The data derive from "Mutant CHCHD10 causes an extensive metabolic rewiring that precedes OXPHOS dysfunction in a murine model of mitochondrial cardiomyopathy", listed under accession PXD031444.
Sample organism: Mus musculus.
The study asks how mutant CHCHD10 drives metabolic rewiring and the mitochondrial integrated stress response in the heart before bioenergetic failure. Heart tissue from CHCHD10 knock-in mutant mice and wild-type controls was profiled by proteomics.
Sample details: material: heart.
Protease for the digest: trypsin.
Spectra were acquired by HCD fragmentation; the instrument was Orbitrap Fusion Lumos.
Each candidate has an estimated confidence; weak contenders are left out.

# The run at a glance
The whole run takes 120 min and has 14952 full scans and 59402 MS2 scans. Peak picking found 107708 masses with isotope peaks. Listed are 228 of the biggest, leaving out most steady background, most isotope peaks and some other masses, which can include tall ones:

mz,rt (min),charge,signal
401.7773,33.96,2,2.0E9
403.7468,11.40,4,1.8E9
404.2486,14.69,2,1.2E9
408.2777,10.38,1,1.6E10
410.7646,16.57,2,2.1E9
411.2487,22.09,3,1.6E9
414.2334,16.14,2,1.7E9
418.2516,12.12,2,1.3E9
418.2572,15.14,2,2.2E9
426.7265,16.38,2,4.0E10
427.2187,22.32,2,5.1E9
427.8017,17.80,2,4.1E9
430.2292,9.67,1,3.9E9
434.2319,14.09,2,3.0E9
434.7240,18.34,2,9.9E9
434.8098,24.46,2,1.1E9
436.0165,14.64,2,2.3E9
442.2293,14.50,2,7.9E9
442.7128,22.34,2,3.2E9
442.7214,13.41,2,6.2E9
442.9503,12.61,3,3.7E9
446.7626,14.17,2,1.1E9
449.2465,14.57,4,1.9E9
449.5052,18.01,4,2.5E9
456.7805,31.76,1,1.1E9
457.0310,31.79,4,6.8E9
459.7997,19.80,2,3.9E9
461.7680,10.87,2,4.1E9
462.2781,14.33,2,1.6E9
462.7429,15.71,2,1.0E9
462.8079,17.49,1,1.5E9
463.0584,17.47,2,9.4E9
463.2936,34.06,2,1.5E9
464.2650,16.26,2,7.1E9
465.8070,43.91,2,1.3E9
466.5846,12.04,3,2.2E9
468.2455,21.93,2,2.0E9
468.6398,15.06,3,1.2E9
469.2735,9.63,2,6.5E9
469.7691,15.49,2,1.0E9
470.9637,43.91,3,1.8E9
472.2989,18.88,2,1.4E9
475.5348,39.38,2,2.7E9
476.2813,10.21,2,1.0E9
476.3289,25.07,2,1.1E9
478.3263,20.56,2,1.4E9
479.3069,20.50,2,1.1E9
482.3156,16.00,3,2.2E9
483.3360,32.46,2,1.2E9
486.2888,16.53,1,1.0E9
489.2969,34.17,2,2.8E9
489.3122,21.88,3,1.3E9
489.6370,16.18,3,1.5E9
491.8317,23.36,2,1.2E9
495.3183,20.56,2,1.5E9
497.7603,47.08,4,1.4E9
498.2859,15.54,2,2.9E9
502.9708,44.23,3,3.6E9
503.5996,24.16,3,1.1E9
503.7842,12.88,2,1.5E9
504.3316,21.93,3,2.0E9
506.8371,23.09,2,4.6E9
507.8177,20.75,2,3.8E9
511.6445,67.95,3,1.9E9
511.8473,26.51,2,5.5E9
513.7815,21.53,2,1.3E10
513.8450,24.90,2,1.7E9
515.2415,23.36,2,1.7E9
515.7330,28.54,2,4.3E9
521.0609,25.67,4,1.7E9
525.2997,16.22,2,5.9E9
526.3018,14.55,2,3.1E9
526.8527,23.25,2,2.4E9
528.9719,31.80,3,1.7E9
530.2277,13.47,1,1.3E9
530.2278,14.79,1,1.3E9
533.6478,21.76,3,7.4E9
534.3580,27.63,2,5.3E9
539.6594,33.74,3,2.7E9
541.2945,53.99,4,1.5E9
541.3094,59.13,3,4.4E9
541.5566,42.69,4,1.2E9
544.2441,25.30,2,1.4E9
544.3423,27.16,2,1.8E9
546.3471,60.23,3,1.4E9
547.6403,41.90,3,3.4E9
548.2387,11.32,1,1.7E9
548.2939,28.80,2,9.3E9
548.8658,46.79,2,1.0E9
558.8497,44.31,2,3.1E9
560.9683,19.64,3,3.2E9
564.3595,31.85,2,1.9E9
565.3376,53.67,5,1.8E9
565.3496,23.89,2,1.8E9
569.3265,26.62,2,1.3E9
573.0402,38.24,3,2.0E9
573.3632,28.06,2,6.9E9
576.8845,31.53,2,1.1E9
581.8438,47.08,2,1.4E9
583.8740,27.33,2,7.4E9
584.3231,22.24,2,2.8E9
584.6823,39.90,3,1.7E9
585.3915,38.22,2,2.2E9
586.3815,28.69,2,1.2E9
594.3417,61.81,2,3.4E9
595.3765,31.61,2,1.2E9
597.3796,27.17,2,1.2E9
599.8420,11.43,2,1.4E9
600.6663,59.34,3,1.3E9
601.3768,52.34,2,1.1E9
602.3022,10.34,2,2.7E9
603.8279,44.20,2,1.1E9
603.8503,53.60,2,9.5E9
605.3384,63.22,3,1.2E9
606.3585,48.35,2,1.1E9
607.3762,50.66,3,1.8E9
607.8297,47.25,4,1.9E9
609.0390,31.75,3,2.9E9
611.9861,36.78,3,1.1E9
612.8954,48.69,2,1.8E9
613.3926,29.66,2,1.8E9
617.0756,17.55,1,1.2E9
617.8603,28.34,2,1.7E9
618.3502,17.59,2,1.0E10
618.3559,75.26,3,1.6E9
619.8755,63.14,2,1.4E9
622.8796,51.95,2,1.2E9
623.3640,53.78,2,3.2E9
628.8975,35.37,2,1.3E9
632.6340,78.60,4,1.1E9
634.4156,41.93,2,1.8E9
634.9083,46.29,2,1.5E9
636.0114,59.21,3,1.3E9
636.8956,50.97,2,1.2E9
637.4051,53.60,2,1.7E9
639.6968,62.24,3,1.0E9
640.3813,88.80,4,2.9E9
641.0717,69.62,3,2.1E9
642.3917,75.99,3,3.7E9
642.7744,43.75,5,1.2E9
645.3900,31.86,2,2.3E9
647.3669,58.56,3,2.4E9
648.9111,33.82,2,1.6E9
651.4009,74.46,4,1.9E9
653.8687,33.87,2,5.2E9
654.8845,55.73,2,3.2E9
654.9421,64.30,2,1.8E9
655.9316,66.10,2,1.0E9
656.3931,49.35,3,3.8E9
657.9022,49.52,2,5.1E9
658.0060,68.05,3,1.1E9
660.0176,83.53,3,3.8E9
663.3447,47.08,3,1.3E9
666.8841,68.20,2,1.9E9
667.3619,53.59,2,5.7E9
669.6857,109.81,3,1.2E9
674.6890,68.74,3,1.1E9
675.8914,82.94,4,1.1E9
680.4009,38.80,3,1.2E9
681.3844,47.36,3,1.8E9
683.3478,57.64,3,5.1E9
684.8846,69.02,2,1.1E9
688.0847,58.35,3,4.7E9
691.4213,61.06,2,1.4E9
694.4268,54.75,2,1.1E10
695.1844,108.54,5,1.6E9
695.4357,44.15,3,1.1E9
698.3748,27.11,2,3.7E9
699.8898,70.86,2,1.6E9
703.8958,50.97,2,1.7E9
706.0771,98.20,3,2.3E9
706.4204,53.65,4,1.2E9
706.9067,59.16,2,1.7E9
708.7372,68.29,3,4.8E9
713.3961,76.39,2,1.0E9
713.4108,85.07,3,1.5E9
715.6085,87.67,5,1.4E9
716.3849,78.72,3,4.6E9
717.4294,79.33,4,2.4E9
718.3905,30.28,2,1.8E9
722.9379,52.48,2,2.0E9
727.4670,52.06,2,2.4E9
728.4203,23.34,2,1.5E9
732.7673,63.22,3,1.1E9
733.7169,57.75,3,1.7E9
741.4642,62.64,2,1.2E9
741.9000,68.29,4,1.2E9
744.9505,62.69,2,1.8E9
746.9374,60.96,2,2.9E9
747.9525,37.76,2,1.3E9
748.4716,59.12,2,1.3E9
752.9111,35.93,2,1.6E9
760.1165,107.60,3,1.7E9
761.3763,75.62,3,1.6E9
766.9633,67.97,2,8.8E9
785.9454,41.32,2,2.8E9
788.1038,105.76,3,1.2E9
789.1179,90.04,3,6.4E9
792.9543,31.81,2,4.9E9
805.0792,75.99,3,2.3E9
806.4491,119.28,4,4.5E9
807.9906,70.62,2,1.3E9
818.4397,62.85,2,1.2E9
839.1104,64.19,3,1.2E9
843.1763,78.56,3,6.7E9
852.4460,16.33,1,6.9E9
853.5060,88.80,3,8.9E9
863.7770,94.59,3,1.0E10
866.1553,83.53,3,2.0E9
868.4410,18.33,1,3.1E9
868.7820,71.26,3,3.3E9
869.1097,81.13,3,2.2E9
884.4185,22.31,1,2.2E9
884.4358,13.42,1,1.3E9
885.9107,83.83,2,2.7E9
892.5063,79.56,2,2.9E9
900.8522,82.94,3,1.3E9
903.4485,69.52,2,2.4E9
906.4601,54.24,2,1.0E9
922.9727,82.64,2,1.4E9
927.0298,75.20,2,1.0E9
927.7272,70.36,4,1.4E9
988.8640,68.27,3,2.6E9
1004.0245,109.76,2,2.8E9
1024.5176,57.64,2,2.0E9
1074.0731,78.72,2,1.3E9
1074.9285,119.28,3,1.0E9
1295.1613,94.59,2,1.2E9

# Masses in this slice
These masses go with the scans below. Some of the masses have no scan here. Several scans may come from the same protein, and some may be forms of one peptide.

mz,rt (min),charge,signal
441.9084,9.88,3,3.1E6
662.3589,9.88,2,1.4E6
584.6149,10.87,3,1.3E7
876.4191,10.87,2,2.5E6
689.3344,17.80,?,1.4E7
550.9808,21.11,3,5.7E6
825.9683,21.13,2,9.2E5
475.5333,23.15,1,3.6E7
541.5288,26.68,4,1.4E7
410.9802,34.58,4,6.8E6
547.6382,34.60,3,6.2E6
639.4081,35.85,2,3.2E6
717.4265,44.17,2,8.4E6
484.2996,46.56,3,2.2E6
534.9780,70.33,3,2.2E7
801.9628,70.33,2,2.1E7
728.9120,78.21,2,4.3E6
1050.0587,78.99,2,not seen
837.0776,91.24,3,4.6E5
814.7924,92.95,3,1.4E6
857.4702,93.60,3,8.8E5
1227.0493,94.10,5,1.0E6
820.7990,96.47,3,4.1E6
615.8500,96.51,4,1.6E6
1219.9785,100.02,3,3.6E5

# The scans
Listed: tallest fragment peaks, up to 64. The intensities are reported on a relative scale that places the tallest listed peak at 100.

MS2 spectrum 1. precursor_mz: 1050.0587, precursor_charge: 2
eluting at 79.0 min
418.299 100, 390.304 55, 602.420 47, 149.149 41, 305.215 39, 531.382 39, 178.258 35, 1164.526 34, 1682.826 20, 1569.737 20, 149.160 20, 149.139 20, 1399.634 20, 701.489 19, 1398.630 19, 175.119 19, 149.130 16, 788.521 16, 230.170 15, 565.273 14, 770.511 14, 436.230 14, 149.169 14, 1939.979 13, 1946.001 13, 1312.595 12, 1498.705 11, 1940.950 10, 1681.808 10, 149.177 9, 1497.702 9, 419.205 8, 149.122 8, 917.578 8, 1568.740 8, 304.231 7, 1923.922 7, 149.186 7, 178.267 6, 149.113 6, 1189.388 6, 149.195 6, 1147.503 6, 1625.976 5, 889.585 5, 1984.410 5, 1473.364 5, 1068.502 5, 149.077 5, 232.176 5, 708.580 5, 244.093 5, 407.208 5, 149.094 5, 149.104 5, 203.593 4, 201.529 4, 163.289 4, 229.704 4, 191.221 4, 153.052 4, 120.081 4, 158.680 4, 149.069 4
Call: [+304.2071]-IIAVSFPSTANEENFR [0.99]
Peak identities: 175.119 is y1; 436.230 is y3; 565.273 is y4; 1164.526 is y10; 1398.630 is y12; 1497.702 is y13; 1568.740 is y14; 1681.808 is y15; 418.299 is b1; 531.382 is b2; 602.420 is b3; 701.489 is b4; 788.521 is b5; 419.205 is y3-NH3; 1147.503 is y10-NH3; 770.511 is b5-H2O; 917.578 is b6-H2O; 390.304 is a1; 244.093 is int NE; 120.081 is imm(F); 305.215 is whole tag; 1399.634 is y12 M+1; 1498.705 is y13 M+1

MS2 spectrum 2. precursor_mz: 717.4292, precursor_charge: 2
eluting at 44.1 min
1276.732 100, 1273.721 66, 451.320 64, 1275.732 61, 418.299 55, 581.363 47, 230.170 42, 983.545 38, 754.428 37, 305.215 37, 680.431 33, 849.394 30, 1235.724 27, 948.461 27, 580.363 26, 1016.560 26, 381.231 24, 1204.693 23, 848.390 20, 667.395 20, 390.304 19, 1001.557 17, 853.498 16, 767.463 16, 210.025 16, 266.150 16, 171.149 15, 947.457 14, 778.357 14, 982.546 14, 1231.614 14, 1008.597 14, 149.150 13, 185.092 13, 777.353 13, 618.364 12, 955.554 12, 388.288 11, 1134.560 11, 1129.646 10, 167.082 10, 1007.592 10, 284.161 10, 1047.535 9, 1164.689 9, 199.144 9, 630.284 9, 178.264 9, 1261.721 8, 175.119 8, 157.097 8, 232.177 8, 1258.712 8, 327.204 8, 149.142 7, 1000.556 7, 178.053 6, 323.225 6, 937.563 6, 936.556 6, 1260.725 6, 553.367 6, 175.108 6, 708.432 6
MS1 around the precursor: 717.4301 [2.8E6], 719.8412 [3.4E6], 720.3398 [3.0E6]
Call: [+304.2071]-LYVSSEK[+304.2071] [0.99]
Peak identities: 451.320 is y1; 580.363 is y2; 667.395 is y3; 754.428 is y4; 853.498 is y5; 1016.560 is y6; 418.299 is b1; 581.363 is b2; 680.431 is b3; 767.463 is b4; 983.545 is b6; 390.304 is a1; 553.367 is a2; 305.215 is whole tag

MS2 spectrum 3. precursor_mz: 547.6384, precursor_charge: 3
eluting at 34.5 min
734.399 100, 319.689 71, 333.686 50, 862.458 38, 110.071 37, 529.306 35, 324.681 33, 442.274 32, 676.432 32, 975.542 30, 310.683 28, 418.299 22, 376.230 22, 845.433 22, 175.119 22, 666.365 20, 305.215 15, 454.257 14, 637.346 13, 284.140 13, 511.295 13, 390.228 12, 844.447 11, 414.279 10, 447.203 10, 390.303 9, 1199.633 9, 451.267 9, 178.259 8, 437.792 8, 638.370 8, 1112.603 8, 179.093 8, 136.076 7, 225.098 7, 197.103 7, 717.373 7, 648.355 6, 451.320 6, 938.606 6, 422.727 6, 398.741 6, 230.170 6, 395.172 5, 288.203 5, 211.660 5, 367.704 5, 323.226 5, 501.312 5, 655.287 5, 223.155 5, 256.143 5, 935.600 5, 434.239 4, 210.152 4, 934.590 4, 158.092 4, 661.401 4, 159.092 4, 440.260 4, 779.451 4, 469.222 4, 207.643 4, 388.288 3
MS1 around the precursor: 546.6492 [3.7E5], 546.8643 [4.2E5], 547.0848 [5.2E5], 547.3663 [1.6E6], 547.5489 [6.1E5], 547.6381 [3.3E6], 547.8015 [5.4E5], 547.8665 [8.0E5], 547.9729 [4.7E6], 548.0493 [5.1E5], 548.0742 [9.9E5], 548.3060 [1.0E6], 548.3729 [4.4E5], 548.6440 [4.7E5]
Call: [+304.2071]-HSHIQPWYLR [0.99]
Peak identities: 175.119 is y1; 288.203 is y2; 451.267 is y3; 637.346 is y4; 734.399 is y5; 367.704 is y5(2+); 862.458 is y6; 975.542 is y7; 1112.603 is y8; 1199.633 is y9; 442.274 is b1; 529.306 is b2; 666.365 is b3; 333.686 is b3(2+); 779.451 is b4; 390.228 is b4(2+); 454.257 is b5(2+); 158.092 is y1-NH3; 434.239 is y3-NH3; 717.373 is y5-NH3; 845.433 is y6-NH3; 511.295 is b2-H2O; 648.355 is b3-H2O; 324.681 is b3-H2O(2+); 414.279 is a1; 501.312 is a2; 638.370 is a3; 197.103 is int SH-CO; 225.098 is int SH; 256.143 is int PW-CO; 284.140 is int PW; 447.203 is int PWY; 110.071 is imm(H); 136.076 is imm(Y); 159.092 is imm(W); 305.215 is whole tag

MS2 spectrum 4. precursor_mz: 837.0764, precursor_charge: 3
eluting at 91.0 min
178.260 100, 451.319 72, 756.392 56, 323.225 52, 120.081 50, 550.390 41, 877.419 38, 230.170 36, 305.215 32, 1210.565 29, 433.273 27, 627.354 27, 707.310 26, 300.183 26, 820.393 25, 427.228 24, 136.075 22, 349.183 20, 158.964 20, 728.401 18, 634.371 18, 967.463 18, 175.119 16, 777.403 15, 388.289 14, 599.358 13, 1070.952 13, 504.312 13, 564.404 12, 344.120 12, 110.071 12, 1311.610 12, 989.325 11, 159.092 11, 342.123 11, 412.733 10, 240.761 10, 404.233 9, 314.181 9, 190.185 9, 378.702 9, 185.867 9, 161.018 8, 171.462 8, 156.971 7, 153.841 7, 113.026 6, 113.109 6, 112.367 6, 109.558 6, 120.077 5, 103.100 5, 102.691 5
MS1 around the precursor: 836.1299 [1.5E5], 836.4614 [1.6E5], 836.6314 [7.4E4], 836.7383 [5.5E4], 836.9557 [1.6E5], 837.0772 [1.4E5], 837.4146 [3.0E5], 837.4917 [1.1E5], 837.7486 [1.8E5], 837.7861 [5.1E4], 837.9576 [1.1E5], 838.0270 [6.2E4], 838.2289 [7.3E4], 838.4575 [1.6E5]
Call: [+304.2071]-QGHEPPTFTGWFLGWDSSR [0.99]
Peak identities: 175.119 is y1; 349.183 is y3; 707.310 is y6; 820.393 is y7; 967.463 is y8; 1210.565 is y10; 1311.610 is y11; 877.419 is y15(2+); 433.273 is b1; 627.354 is b3; 314.181 is b3(2+); 756.392 is b4; 378.702 is b4(2+); 427.228 is b5(2+); 599.358 is a3; 728.401 is a4; 110.071 is imm(H); 120.081 is imm(F); 159.092 is imm(W); 305.215 is whole tag

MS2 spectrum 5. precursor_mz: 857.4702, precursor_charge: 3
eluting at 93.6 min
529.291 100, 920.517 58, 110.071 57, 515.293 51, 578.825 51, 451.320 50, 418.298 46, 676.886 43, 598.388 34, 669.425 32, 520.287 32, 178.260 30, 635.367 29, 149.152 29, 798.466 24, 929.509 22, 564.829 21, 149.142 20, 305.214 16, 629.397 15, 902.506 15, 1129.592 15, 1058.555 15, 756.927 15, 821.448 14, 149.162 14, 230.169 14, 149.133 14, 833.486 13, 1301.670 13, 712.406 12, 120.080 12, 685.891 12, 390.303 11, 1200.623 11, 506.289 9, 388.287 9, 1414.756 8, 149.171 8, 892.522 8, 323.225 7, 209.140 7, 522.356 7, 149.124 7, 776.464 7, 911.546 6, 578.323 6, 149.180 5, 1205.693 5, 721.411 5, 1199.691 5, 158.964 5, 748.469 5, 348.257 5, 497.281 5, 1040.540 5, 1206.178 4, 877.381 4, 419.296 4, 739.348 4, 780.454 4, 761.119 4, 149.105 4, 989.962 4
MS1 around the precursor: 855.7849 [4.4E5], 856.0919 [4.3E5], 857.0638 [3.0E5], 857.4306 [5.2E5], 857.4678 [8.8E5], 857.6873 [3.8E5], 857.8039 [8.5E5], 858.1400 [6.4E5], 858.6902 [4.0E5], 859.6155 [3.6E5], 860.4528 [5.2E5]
Call: [+304.2071]-LPNFGSHVLTAAEMEAFK[+304.2071] [0.99]
Peak identities: 451.320 is y1; 598.388 is y2; 669.425 is y3; 798.466 is y4; 929.509 is y5; 1058.555 is y6; 1129.592 is y7; 1200.623 is y8; 1301.670 is y9; 1414.756 is y10; 418.298 is b1; 629.397 is b3; 776.464 is b4; 833.486 is b5; 920.517 is b6; 529.291 is b7(2+); 578.825 is b8(2+); 635.367 is b9(2+); 685.891 is b10(2+); 721.411 is b11(2+); 756.927 is b12(2+); 821.448 is b13(2+); 780.454 is y4-H2O; 902.506 is b6-H2O; 1040.540 is b7-NH3; 520.287 is b7-H2O(2+); 676.886 is b10-H2O(2+); 712.406 is b11-H2O(2+); 390.303 is a1; 748.469 is a4; 892.522 is a6; 110.071 is imm(H); 120.080 is imm(F); 305.214 is whole tag

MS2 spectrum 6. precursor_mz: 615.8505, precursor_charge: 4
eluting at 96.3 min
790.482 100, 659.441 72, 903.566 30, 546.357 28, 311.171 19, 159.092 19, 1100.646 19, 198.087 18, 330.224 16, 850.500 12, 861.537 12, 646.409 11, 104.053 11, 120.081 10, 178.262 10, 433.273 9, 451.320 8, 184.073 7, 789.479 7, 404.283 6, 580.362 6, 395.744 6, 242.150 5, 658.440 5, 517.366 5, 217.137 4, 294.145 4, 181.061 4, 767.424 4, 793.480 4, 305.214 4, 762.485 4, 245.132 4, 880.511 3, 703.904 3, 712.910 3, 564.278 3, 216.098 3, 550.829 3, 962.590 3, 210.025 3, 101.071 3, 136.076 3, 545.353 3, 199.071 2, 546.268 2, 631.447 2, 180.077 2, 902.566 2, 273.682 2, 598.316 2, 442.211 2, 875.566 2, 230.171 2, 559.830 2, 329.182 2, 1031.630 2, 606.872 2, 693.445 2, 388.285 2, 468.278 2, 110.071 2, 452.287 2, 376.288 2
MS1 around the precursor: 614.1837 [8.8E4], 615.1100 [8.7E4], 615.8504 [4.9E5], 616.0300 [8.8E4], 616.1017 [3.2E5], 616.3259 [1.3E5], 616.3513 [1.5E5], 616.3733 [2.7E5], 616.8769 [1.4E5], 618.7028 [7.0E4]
Call: [+304.2071]-VLEFGWPDLHTPALEK[+304.2071] [0.99]
Peak identities: 451.320 is y1; 580.362 is y2; 693.445 is y3; 861.537 is y5; 962.590 is y6; 606.872 is y8(2+); 712.910 is y10(2+); 404.283 is b1; 517.366 is b2; 646.409 is b3; 793.480 is b4; 850.500 is b5; 703.904 is y10-H2O(2+); 376.288 is a1; 110.071 is imm(H); 120.081 is imm(F); 159.092 is imm(W); 305.214 is whole tag

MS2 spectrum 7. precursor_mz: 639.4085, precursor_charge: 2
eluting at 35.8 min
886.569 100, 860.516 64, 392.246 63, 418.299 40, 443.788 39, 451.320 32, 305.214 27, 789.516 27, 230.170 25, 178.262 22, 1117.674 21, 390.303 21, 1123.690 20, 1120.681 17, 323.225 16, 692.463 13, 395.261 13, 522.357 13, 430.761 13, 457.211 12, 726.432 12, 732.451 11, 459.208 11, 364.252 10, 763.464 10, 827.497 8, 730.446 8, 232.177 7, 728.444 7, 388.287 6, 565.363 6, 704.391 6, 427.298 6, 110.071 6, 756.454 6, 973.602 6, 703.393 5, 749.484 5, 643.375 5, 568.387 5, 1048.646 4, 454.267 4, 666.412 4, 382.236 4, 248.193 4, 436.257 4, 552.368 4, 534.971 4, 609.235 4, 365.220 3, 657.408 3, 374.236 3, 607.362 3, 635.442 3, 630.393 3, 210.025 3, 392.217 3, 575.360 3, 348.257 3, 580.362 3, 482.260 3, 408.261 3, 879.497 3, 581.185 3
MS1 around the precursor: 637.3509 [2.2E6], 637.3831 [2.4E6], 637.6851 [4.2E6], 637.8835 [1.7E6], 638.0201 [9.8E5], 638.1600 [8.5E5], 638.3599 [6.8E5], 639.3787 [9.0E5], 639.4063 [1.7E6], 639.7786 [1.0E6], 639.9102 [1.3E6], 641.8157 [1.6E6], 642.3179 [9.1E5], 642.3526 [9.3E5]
Call: [+304.2071]-SPPGLAK[+304.2071] [0.99]
Peak identities: 451.320 is y1; 522.357 is y2; 635.442 is y3; 692.463 is y4; 789.516 is y5; 395.261 is y5(2+); 886.569 is y6; 443.788 is y6(2+); 392.246 is b1; 643.375 is b4; 756.454 is b5; 827.497 is b6; 364.252 is a1; 365.220 is int PPGL; 436.257 is int PPGLA; 305.214 is whole tag

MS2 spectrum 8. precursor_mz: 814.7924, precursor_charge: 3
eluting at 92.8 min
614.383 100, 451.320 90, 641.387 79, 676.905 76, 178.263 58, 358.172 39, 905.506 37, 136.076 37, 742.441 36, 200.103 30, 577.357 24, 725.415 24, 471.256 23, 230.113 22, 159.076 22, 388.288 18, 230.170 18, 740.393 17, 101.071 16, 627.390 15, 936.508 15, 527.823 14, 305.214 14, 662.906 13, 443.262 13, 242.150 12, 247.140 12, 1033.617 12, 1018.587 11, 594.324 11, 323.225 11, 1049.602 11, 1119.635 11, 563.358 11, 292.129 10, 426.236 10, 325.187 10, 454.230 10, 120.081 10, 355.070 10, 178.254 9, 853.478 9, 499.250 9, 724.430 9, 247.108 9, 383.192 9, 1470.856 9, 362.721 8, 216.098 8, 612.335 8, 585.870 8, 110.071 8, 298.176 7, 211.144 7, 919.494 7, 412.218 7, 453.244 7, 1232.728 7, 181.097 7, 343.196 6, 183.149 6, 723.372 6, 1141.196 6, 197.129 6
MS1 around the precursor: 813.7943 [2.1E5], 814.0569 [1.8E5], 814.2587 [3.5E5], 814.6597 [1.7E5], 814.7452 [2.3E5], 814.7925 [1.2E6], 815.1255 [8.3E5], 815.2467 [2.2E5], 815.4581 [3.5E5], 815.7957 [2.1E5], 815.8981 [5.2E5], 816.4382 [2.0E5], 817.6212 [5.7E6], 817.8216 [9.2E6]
Call: SAAQLPLSNSLQLTLYQYK[+304.2071] [0.99]
Peak identities: 451.320 is y1; 614.383 is y2; 742.441 is y3; 905.506 is y4; 1018.587 is y5; 1119.635 is y6; 1232.728 is y7; 159.076 is b2; 230.113 is b3; 358.172 is b4; 471.256 is b5; 724.430 is y3-H2O; 725.415 is y3-NH3; 453.244 is b5-H2O; 454.230 is b5-NH3; 443.262 is a5; 298.176 is int PLS; 325.187 is int QLT-H2O; 343.196 is int QLT; 412.218 is int PLSN; 499.250 is int PLSNS; 612.335 is int PLSNSL; 101.071 is imm(Q); 136.076 is imm(Y); 305.214 is whole tag

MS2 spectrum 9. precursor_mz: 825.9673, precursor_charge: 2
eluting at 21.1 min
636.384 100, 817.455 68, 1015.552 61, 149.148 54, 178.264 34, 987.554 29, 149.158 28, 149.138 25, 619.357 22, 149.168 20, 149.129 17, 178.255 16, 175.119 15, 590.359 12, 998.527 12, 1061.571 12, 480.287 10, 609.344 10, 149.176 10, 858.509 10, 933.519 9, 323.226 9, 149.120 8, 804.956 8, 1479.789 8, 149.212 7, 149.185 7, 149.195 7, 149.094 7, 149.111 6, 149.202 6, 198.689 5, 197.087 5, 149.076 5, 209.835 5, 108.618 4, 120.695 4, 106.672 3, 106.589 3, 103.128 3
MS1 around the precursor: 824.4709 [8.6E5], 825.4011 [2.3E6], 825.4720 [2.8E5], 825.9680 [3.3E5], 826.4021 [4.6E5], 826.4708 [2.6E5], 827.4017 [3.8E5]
Call: [+304.2071]-ERQPAEPPGPLR [0.90]
Peak identities: 175.119 is y1; 636.384 is y6; 933.519 is y9; 1061.571 is y10; 609.344 is y11(2+); 590.359 is b2; 1015.552 is b6; 619.357 is y6-NH3; 998.527 is b6-NH3; 987.554 is a6; 817.455 is parent-NH3(2+)

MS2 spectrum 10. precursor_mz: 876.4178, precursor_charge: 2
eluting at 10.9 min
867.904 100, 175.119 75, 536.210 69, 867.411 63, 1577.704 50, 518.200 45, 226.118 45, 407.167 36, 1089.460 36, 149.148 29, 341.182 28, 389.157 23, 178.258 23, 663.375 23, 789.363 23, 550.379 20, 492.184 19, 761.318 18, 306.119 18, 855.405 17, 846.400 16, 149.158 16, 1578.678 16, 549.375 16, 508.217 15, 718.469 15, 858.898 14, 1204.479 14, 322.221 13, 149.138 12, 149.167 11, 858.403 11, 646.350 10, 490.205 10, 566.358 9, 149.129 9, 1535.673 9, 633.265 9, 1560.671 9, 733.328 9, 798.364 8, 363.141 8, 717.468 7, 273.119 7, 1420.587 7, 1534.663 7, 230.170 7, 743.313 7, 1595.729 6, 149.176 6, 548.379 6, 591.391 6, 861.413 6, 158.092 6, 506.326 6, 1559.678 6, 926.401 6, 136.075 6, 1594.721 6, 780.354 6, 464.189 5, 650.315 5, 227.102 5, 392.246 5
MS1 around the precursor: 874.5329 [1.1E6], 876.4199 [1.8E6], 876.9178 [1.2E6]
Call: [+304.2071]-SRDYSGSQGGYDR [0.99]
Peak identities: 175.119 is y1; 926.401 is y9; 1089.460 is y10; 1204.479 is y11; 392.246 is b1; 663.375 is b3; 650.315 is b10(2+); 1577.704 is b12; 789.363 is b12(2+); 158.092 is y1-NH3; 273.119 is y2-NH3; 646.350 is b3-NH3; 780.354 is b12-H2O(2+); 867.411 is parent-H2O(2+); 867.904 is parent-NH3(2+); 136.075 is imm(Y)

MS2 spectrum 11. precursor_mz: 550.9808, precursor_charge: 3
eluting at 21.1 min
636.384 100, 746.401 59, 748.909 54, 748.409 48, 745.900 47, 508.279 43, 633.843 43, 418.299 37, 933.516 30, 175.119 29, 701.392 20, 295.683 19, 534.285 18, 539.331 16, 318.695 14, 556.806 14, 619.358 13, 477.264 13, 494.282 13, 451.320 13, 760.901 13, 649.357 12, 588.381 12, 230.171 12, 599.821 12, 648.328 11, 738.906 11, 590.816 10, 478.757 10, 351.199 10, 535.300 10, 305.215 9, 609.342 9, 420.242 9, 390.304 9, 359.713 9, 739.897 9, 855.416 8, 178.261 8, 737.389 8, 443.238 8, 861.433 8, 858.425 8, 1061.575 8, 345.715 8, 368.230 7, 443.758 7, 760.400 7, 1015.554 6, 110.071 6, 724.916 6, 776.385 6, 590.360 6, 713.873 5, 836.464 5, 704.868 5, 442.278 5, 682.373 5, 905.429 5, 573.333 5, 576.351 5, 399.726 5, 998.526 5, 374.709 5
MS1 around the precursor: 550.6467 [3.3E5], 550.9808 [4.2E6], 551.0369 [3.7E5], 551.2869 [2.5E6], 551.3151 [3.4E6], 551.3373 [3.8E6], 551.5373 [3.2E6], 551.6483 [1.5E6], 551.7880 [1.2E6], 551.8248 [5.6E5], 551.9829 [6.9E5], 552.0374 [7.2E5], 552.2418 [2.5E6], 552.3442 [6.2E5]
Same neutral mass as scan 9, in a different charge state and at about the same time. Shared peaks include that scan's b2, b6, y1, y6, y9, y10 and y11(2+).
Call: [+304.2071]-ERQPAEPPGPLR [0.99]
Peak identities: 175.119 is y1; 442.278 is y4; 539.331 is y5; 636.384 is y6; 318.695 is y6(2+); 836.464 is y8; 933.516 is y9; 1061.575 is y10; 609.342 is y11(2+); 590.360 is b2; 295.683 is b2(2+); 359.713 is b3(2+); 443.758 is b5(2+); 1015.554 is b6; 508.279 is b6(2+); 556.806 is b7(2+); 633.843 is b9(2+); 682.373 is b10(2+); 738.906 is b11(2+); 368.230 is y3-NH3; 619.358 is y6-NH3; 573.333 is b2-NH3; 701.392 is b3-NH3; 351.199 is b3-NH3(2+); 399.726 is b4-NH3(2+); 998.526 is b6-NH3; 305.215 is whole tag

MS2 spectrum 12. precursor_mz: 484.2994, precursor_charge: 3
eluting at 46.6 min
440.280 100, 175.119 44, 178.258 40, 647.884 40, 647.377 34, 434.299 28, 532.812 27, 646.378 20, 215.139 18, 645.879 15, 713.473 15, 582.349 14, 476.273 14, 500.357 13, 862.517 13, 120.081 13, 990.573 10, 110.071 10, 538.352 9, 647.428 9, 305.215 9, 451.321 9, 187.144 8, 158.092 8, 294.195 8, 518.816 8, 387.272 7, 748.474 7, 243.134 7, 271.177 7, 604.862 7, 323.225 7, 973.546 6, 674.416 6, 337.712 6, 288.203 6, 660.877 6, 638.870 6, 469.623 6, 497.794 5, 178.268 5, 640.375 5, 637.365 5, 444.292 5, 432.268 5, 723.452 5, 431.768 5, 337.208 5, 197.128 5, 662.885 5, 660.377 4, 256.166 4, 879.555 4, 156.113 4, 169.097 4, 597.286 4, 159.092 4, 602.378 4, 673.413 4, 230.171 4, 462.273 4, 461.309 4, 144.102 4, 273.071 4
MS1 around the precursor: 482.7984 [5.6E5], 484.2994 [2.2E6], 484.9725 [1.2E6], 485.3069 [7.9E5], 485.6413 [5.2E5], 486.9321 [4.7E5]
Call: [+304.2071]-RQNTFLVLR [0.99]
Peak identities: 175.119 is y1; 288.203 is y2; 387.272 is y3; 500.357 is y4; 647.428 is y5; 748.474 is y6; 862.517 is y7; 431.768 is y7(2+); 990.573 is y8; 476.273 is b5(2+); 532.812 is b6(2+); 582.349 is b7(2+); 158.092 is y1-NH3; 271.177 is y2-NH3; 973.546 is y8-NH3; 120.081 is imm(F); 305.215 is whole tag; 432.268 is y7(2+) M+1

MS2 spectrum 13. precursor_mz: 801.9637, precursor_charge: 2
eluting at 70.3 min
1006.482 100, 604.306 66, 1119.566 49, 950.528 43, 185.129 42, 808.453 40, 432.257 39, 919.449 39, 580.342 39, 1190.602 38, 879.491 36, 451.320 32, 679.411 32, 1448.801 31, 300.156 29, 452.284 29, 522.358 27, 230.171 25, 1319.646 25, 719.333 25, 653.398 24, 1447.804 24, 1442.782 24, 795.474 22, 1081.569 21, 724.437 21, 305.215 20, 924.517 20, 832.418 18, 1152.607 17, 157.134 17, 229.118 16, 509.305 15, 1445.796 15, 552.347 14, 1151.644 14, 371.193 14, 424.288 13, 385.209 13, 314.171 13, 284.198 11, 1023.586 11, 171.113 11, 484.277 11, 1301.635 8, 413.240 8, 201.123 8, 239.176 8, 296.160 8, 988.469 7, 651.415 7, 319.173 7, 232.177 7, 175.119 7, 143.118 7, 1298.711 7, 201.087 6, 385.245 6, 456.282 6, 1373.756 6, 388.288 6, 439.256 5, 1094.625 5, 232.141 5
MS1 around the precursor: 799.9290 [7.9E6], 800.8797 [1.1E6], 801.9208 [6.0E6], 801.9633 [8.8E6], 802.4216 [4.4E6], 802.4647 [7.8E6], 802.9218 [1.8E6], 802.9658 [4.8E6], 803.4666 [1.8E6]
Call: [+304.2071]-FGAVEAAMAK[+304.2071] [0.99]
Peak identities: 451.320 is y1; 522.358 is y2; 653.398 is y3; 724.437 is y4; 795.474 is y5; 924.517 is y6; 1023.586 is y7; 1094.625 is y8; 1151.644 is y9; 452.284 is b1; 509.305 is b2; 580.342 is b3; 679.411 is b4; 808.453 is b5; 879.491 is b6; 950.528 is b7; 1081.569 is b8; 1152.607 is b9; 424.288 is a1; 552.347 is a3; 651.415 is a4; 300.156 is int AVE; 371.193 is int AVEA; 305.215 is whole tag

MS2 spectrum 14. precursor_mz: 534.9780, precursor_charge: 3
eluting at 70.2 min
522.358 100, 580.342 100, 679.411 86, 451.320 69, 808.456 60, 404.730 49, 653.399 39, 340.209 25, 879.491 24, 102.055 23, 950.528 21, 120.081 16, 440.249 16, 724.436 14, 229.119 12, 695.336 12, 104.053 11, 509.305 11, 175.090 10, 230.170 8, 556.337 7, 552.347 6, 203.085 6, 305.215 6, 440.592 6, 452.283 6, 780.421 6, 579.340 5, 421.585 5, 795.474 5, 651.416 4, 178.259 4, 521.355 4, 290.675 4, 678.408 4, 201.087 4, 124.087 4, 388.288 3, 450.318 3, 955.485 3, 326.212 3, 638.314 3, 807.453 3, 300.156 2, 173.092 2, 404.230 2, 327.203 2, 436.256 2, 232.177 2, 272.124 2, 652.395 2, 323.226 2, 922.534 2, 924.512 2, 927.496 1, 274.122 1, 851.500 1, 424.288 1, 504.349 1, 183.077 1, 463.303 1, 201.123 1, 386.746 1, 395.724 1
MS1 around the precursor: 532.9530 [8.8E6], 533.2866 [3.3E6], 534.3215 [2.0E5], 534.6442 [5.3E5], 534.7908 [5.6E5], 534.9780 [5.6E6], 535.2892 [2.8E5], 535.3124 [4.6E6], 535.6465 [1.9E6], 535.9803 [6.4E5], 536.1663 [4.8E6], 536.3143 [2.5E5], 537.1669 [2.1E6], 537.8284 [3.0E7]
The same neutral mass as scan 13, in a different charge state and at about the same time. The peaks in common include that scan's b6, b7, y1, y2, y3, y4, y5 and y6.
Call: [+304.2071]-FGAVEAAMAK[+304.2071] [0.99]
Peak identities: 451.320 is y1; 522.358 is y2; 653.399 is y3; 327.203 is y3(2+); 724.436 is y4; 795.474 is y5; 924.512 is y6; 452.283 is b1; 509.305 is b2; 580.342 is b3; 679.411 is b4; 808.456 is b5; 879.491 is b6; 950.528 is b7; 504.349 is y2-H2O; 424.288 is a1; 552.347 is a3; 651.416 is a4; 851.500 is a6; 922.534 is a7; 173.092 is int EA-CO; 175.090 is int AM-CO; 183.077 is int EA-H2O; 201.087 is int EA; 201.123 is int VE-CO; 203.085 is int AM; 229.119 is int VE; 272.124 is int EAA; 274.122 is int AAM; 300.156 is int AVE; 102.055 is imm(E); 104.053 is imm(M); 120.081 is imm(F); 305.215 is whole tag

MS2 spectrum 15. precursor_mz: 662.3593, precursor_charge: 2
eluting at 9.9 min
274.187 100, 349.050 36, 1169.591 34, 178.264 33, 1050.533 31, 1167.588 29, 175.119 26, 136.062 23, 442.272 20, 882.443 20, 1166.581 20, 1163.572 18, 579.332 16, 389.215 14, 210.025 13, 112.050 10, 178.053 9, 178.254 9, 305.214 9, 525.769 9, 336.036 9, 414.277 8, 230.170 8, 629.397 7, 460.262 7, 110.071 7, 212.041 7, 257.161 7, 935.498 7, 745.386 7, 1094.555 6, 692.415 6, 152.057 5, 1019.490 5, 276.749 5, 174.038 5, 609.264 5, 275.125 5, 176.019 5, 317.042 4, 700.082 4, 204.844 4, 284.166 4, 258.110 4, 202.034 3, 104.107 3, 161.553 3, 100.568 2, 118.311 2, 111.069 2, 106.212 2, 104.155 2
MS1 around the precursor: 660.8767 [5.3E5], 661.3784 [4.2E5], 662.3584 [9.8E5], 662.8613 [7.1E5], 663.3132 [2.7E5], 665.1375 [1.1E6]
Call: [+304.2071]-HHLQDDVR [0.99]
Peak identities: 175.119 is y1; 274.187 is y2; 389.215 is y3; 745.386 is y6; 882.443 is y7; 442.272 is b1; 579.332 is b2; 692.415 is b3; 935.498 is b5; 1050.533 is b6; 525.769 is b6(2+); 257.161 is y2-NH3; 414.277 is a1; 110.071 is imm(H); 305.214 is whole tag

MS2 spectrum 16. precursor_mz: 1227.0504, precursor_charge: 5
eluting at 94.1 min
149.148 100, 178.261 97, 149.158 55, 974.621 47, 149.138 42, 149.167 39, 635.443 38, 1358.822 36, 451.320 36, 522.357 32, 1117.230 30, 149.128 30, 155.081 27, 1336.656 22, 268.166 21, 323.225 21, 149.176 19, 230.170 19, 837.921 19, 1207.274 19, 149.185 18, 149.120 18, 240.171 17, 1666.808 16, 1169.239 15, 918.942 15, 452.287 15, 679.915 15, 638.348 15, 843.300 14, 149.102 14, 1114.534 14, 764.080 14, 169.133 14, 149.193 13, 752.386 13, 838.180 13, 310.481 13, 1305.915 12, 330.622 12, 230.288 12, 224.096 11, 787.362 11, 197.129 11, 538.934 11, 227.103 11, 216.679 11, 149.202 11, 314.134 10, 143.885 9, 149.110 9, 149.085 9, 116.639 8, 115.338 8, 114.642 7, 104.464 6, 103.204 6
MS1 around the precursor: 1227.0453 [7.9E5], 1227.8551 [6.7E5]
Call: none found

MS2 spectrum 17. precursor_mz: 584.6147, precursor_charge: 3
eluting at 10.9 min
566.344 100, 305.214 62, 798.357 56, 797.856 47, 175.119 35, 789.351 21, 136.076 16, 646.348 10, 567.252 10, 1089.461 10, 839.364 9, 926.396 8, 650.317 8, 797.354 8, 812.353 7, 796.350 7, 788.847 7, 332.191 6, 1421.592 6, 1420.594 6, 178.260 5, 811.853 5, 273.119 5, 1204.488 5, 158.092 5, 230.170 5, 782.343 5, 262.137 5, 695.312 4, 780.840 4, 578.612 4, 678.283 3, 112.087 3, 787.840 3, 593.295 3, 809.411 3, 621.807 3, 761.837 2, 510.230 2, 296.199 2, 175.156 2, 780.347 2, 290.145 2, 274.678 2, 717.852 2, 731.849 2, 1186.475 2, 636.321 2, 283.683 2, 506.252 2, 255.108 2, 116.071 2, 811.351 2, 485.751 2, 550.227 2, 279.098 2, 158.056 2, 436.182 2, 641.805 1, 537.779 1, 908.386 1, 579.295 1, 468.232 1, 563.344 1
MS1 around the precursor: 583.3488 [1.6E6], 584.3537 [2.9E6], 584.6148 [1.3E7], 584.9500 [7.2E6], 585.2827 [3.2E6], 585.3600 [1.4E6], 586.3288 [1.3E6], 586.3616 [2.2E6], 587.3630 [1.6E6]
The same neutral mass as scan 10, at another charge and at about the same time. Shared peaks include scan 10's b10(2+), y1, y9, y10 and y11.
Call: [+304.2071]-SRDYSGSQGGYDR [0.99]
Peak identities: 175.119 is y1; 290.145 is y2; 510.230 is y4; 567.252 is y5; 695.312 is y6; 782.343 is y7; 839.364 is y8; 926.396 is y9; 1089.461 is y10; 1204.488 is y11; 274.678 is b2(2+); 332.191 is b3(2+); 485.751 is b6(2+); 593.295 is b8(2+); 621.807 is b9(2+); 650.317 is b10(2+); 731.849 is b11(2+); 158.092 is y1-NH3; 273.119 is y2-NH3; 436.182 is y3-NH3; 550.227 is y5-NH3; 678.283 is y6-NH3; 908.386 is y9-H2O; 1186.475 is y11-H2O; 646.348 is b3-NH3; 809.411 is b4-NH3; 641.805 is b10-NH3(2+); 578.612 is parent-H2O(3+); 112.087 is imm(R-NH3); 136.076 is imm(Y); 305.214 is whole tag

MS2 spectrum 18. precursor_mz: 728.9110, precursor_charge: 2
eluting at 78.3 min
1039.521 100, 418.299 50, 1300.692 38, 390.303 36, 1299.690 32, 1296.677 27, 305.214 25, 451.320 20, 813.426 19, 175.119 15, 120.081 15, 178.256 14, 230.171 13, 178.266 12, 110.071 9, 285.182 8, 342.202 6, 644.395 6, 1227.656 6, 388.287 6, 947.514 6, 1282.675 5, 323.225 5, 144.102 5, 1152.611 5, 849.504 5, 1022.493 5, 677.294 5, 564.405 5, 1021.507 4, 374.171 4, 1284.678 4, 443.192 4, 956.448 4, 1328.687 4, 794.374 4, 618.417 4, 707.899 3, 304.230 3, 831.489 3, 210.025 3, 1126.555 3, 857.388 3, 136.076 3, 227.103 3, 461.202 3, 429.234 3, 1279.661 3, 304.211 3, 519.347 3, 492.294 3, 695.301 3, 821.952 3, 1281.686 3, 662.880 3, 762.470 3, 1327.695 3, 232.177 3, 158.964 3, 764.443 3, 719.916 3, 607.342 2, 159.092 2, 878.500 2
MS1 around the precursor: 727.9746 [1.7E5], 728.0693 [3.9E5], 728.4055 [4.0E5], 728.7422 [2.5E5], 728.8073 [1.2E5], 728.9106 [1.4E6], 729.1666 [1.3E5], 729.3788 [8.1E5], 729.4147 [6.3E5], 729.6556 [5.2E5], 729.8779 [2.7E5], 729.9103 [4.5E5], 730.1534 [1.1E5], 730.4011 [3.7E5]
Call: [+304.2071]-IPEFSSFVAR [0.95]
Peak identities: 175.119 is y1; 492.294 is y4; 813.426 is y7; 1039.521 is y9; 418.299 is b1; 644.395 is b3; 878.500 is b5; 1021.507 is y9-H2O; 1022.493 is y9-NH3; 947.514 is b6-H2O; 390.303 is a1; 227.103 is int PE; 374.171 is int PEF; 461.202 is int PEFS; 695.301 is int PEFSSF; 120.081 is imm(F); 305.214 is whole tag

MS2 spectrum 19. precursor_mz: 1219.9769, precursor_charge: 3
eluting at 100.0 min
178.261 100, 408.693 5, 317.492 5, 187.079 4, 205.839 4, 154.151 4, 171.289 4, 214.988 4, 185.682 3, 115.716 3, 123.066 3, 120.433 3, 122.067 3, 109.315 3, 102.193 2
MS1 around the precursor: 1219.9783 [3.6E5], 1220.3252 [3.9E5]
Call: unassigned

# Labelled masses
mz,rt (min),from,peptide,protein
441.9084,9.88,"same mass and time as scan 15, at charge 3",[+304.2071]-HHLQDDVR,Ptges2
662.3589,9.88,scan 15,[+304.2071]-HHLQDDVR,Ptges2
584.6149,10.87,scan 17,[+304.2071]-SRDYSGSQGGYDR,Rbm3
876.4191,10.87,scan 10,[+304.2071]-SRDYSGSQGGYDR,Rbm3
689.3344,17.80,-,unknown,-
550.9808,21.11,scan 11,[+304.2071]-ERQPAEPPGPLR,Tns1
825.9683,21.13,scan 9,[+304.2071]-ERQPAEPPGPLR,Tns1
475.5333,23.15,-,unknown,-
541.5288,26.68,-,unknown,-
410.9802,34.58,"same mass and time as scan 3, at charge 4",[+304.2071]-HSHIQPWYLR,Ptges2
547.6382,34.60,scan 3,[+304.2071]-HSHIQPWYLR,Ptges2
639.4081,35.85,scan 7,[+304.2071]-SPPGLAK[+304.2071],Tns1
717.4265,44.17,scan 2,[+304.2071]-LYVSSEK[+304.2071],Gapvd1
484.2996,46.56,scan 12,[+304.2071]-RQNTFLVLR,Dars2
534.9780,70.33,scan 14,[+304.2071]-FGAVEAAMAK[+304.2071],Ptges2
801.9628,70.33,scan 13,[+304.2071]-FGAVEAAMAK[+304.2071],Ptges2
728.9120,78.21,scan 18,[+304.2071]-IPEFSSFVAR,Dars2
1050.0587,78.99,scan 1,[+304.2071]-IIAVSFPSTANEENFR,Tns1
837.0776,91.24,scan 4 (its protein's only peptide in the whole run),[+304.2071]-QGHEPPTFTGWFLGWDSSR,Scin (rests on one peptide)
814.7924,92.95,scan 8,SAAQLPLSNSLQLTLYQYK[+304.2071],Ptges2
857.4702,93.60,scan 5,[+304.2071]-LPNFGSHVLTAAEMEAFK[+304.2071],Gapvd1
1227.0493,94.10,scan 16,unknown,-
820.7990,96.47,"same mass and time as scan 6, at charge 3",[+304.2071]-VLEFGWPDLHTPALEK[+304.2071],Tns1
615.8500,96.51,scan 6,[+304.2071]-VLEFGWPDLHTPALEK[+304.2071],Tns1
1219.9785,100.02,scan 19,unknown,-

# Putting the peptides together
- Scans 1, 6, 7, 9 and 11: 4 peptides of Tensin-1 (Tns1, E9Q0S6). These scans cover residues 193-208, 245-260, 1038-1049 and 1126-1132 of its 1888 residues.
- Scans 2 and 5: 2 peptides of GTPase-activating protein and VPS9 domain-containing protein 1 (Gapvd1, Q6PAR5). These scans cover residues 18-24 and 871-888 of its 1458 residues.
- Scans 3, 8, 13, 14 and 15: 4 peptides of Prostaglandin E synthase 2 (Ptges2, Q8BWM0). These scans cover residues 89-107, 269-278, 296-303 and 355-364 of its 384 residues.
- Scans 12 and 18: 2 peptides of Aspartate--tRNA ligase, mitochondrial (Dars2, Q8BIP0). These scans cover residues 40-49 and 75-83 of its 653 residues.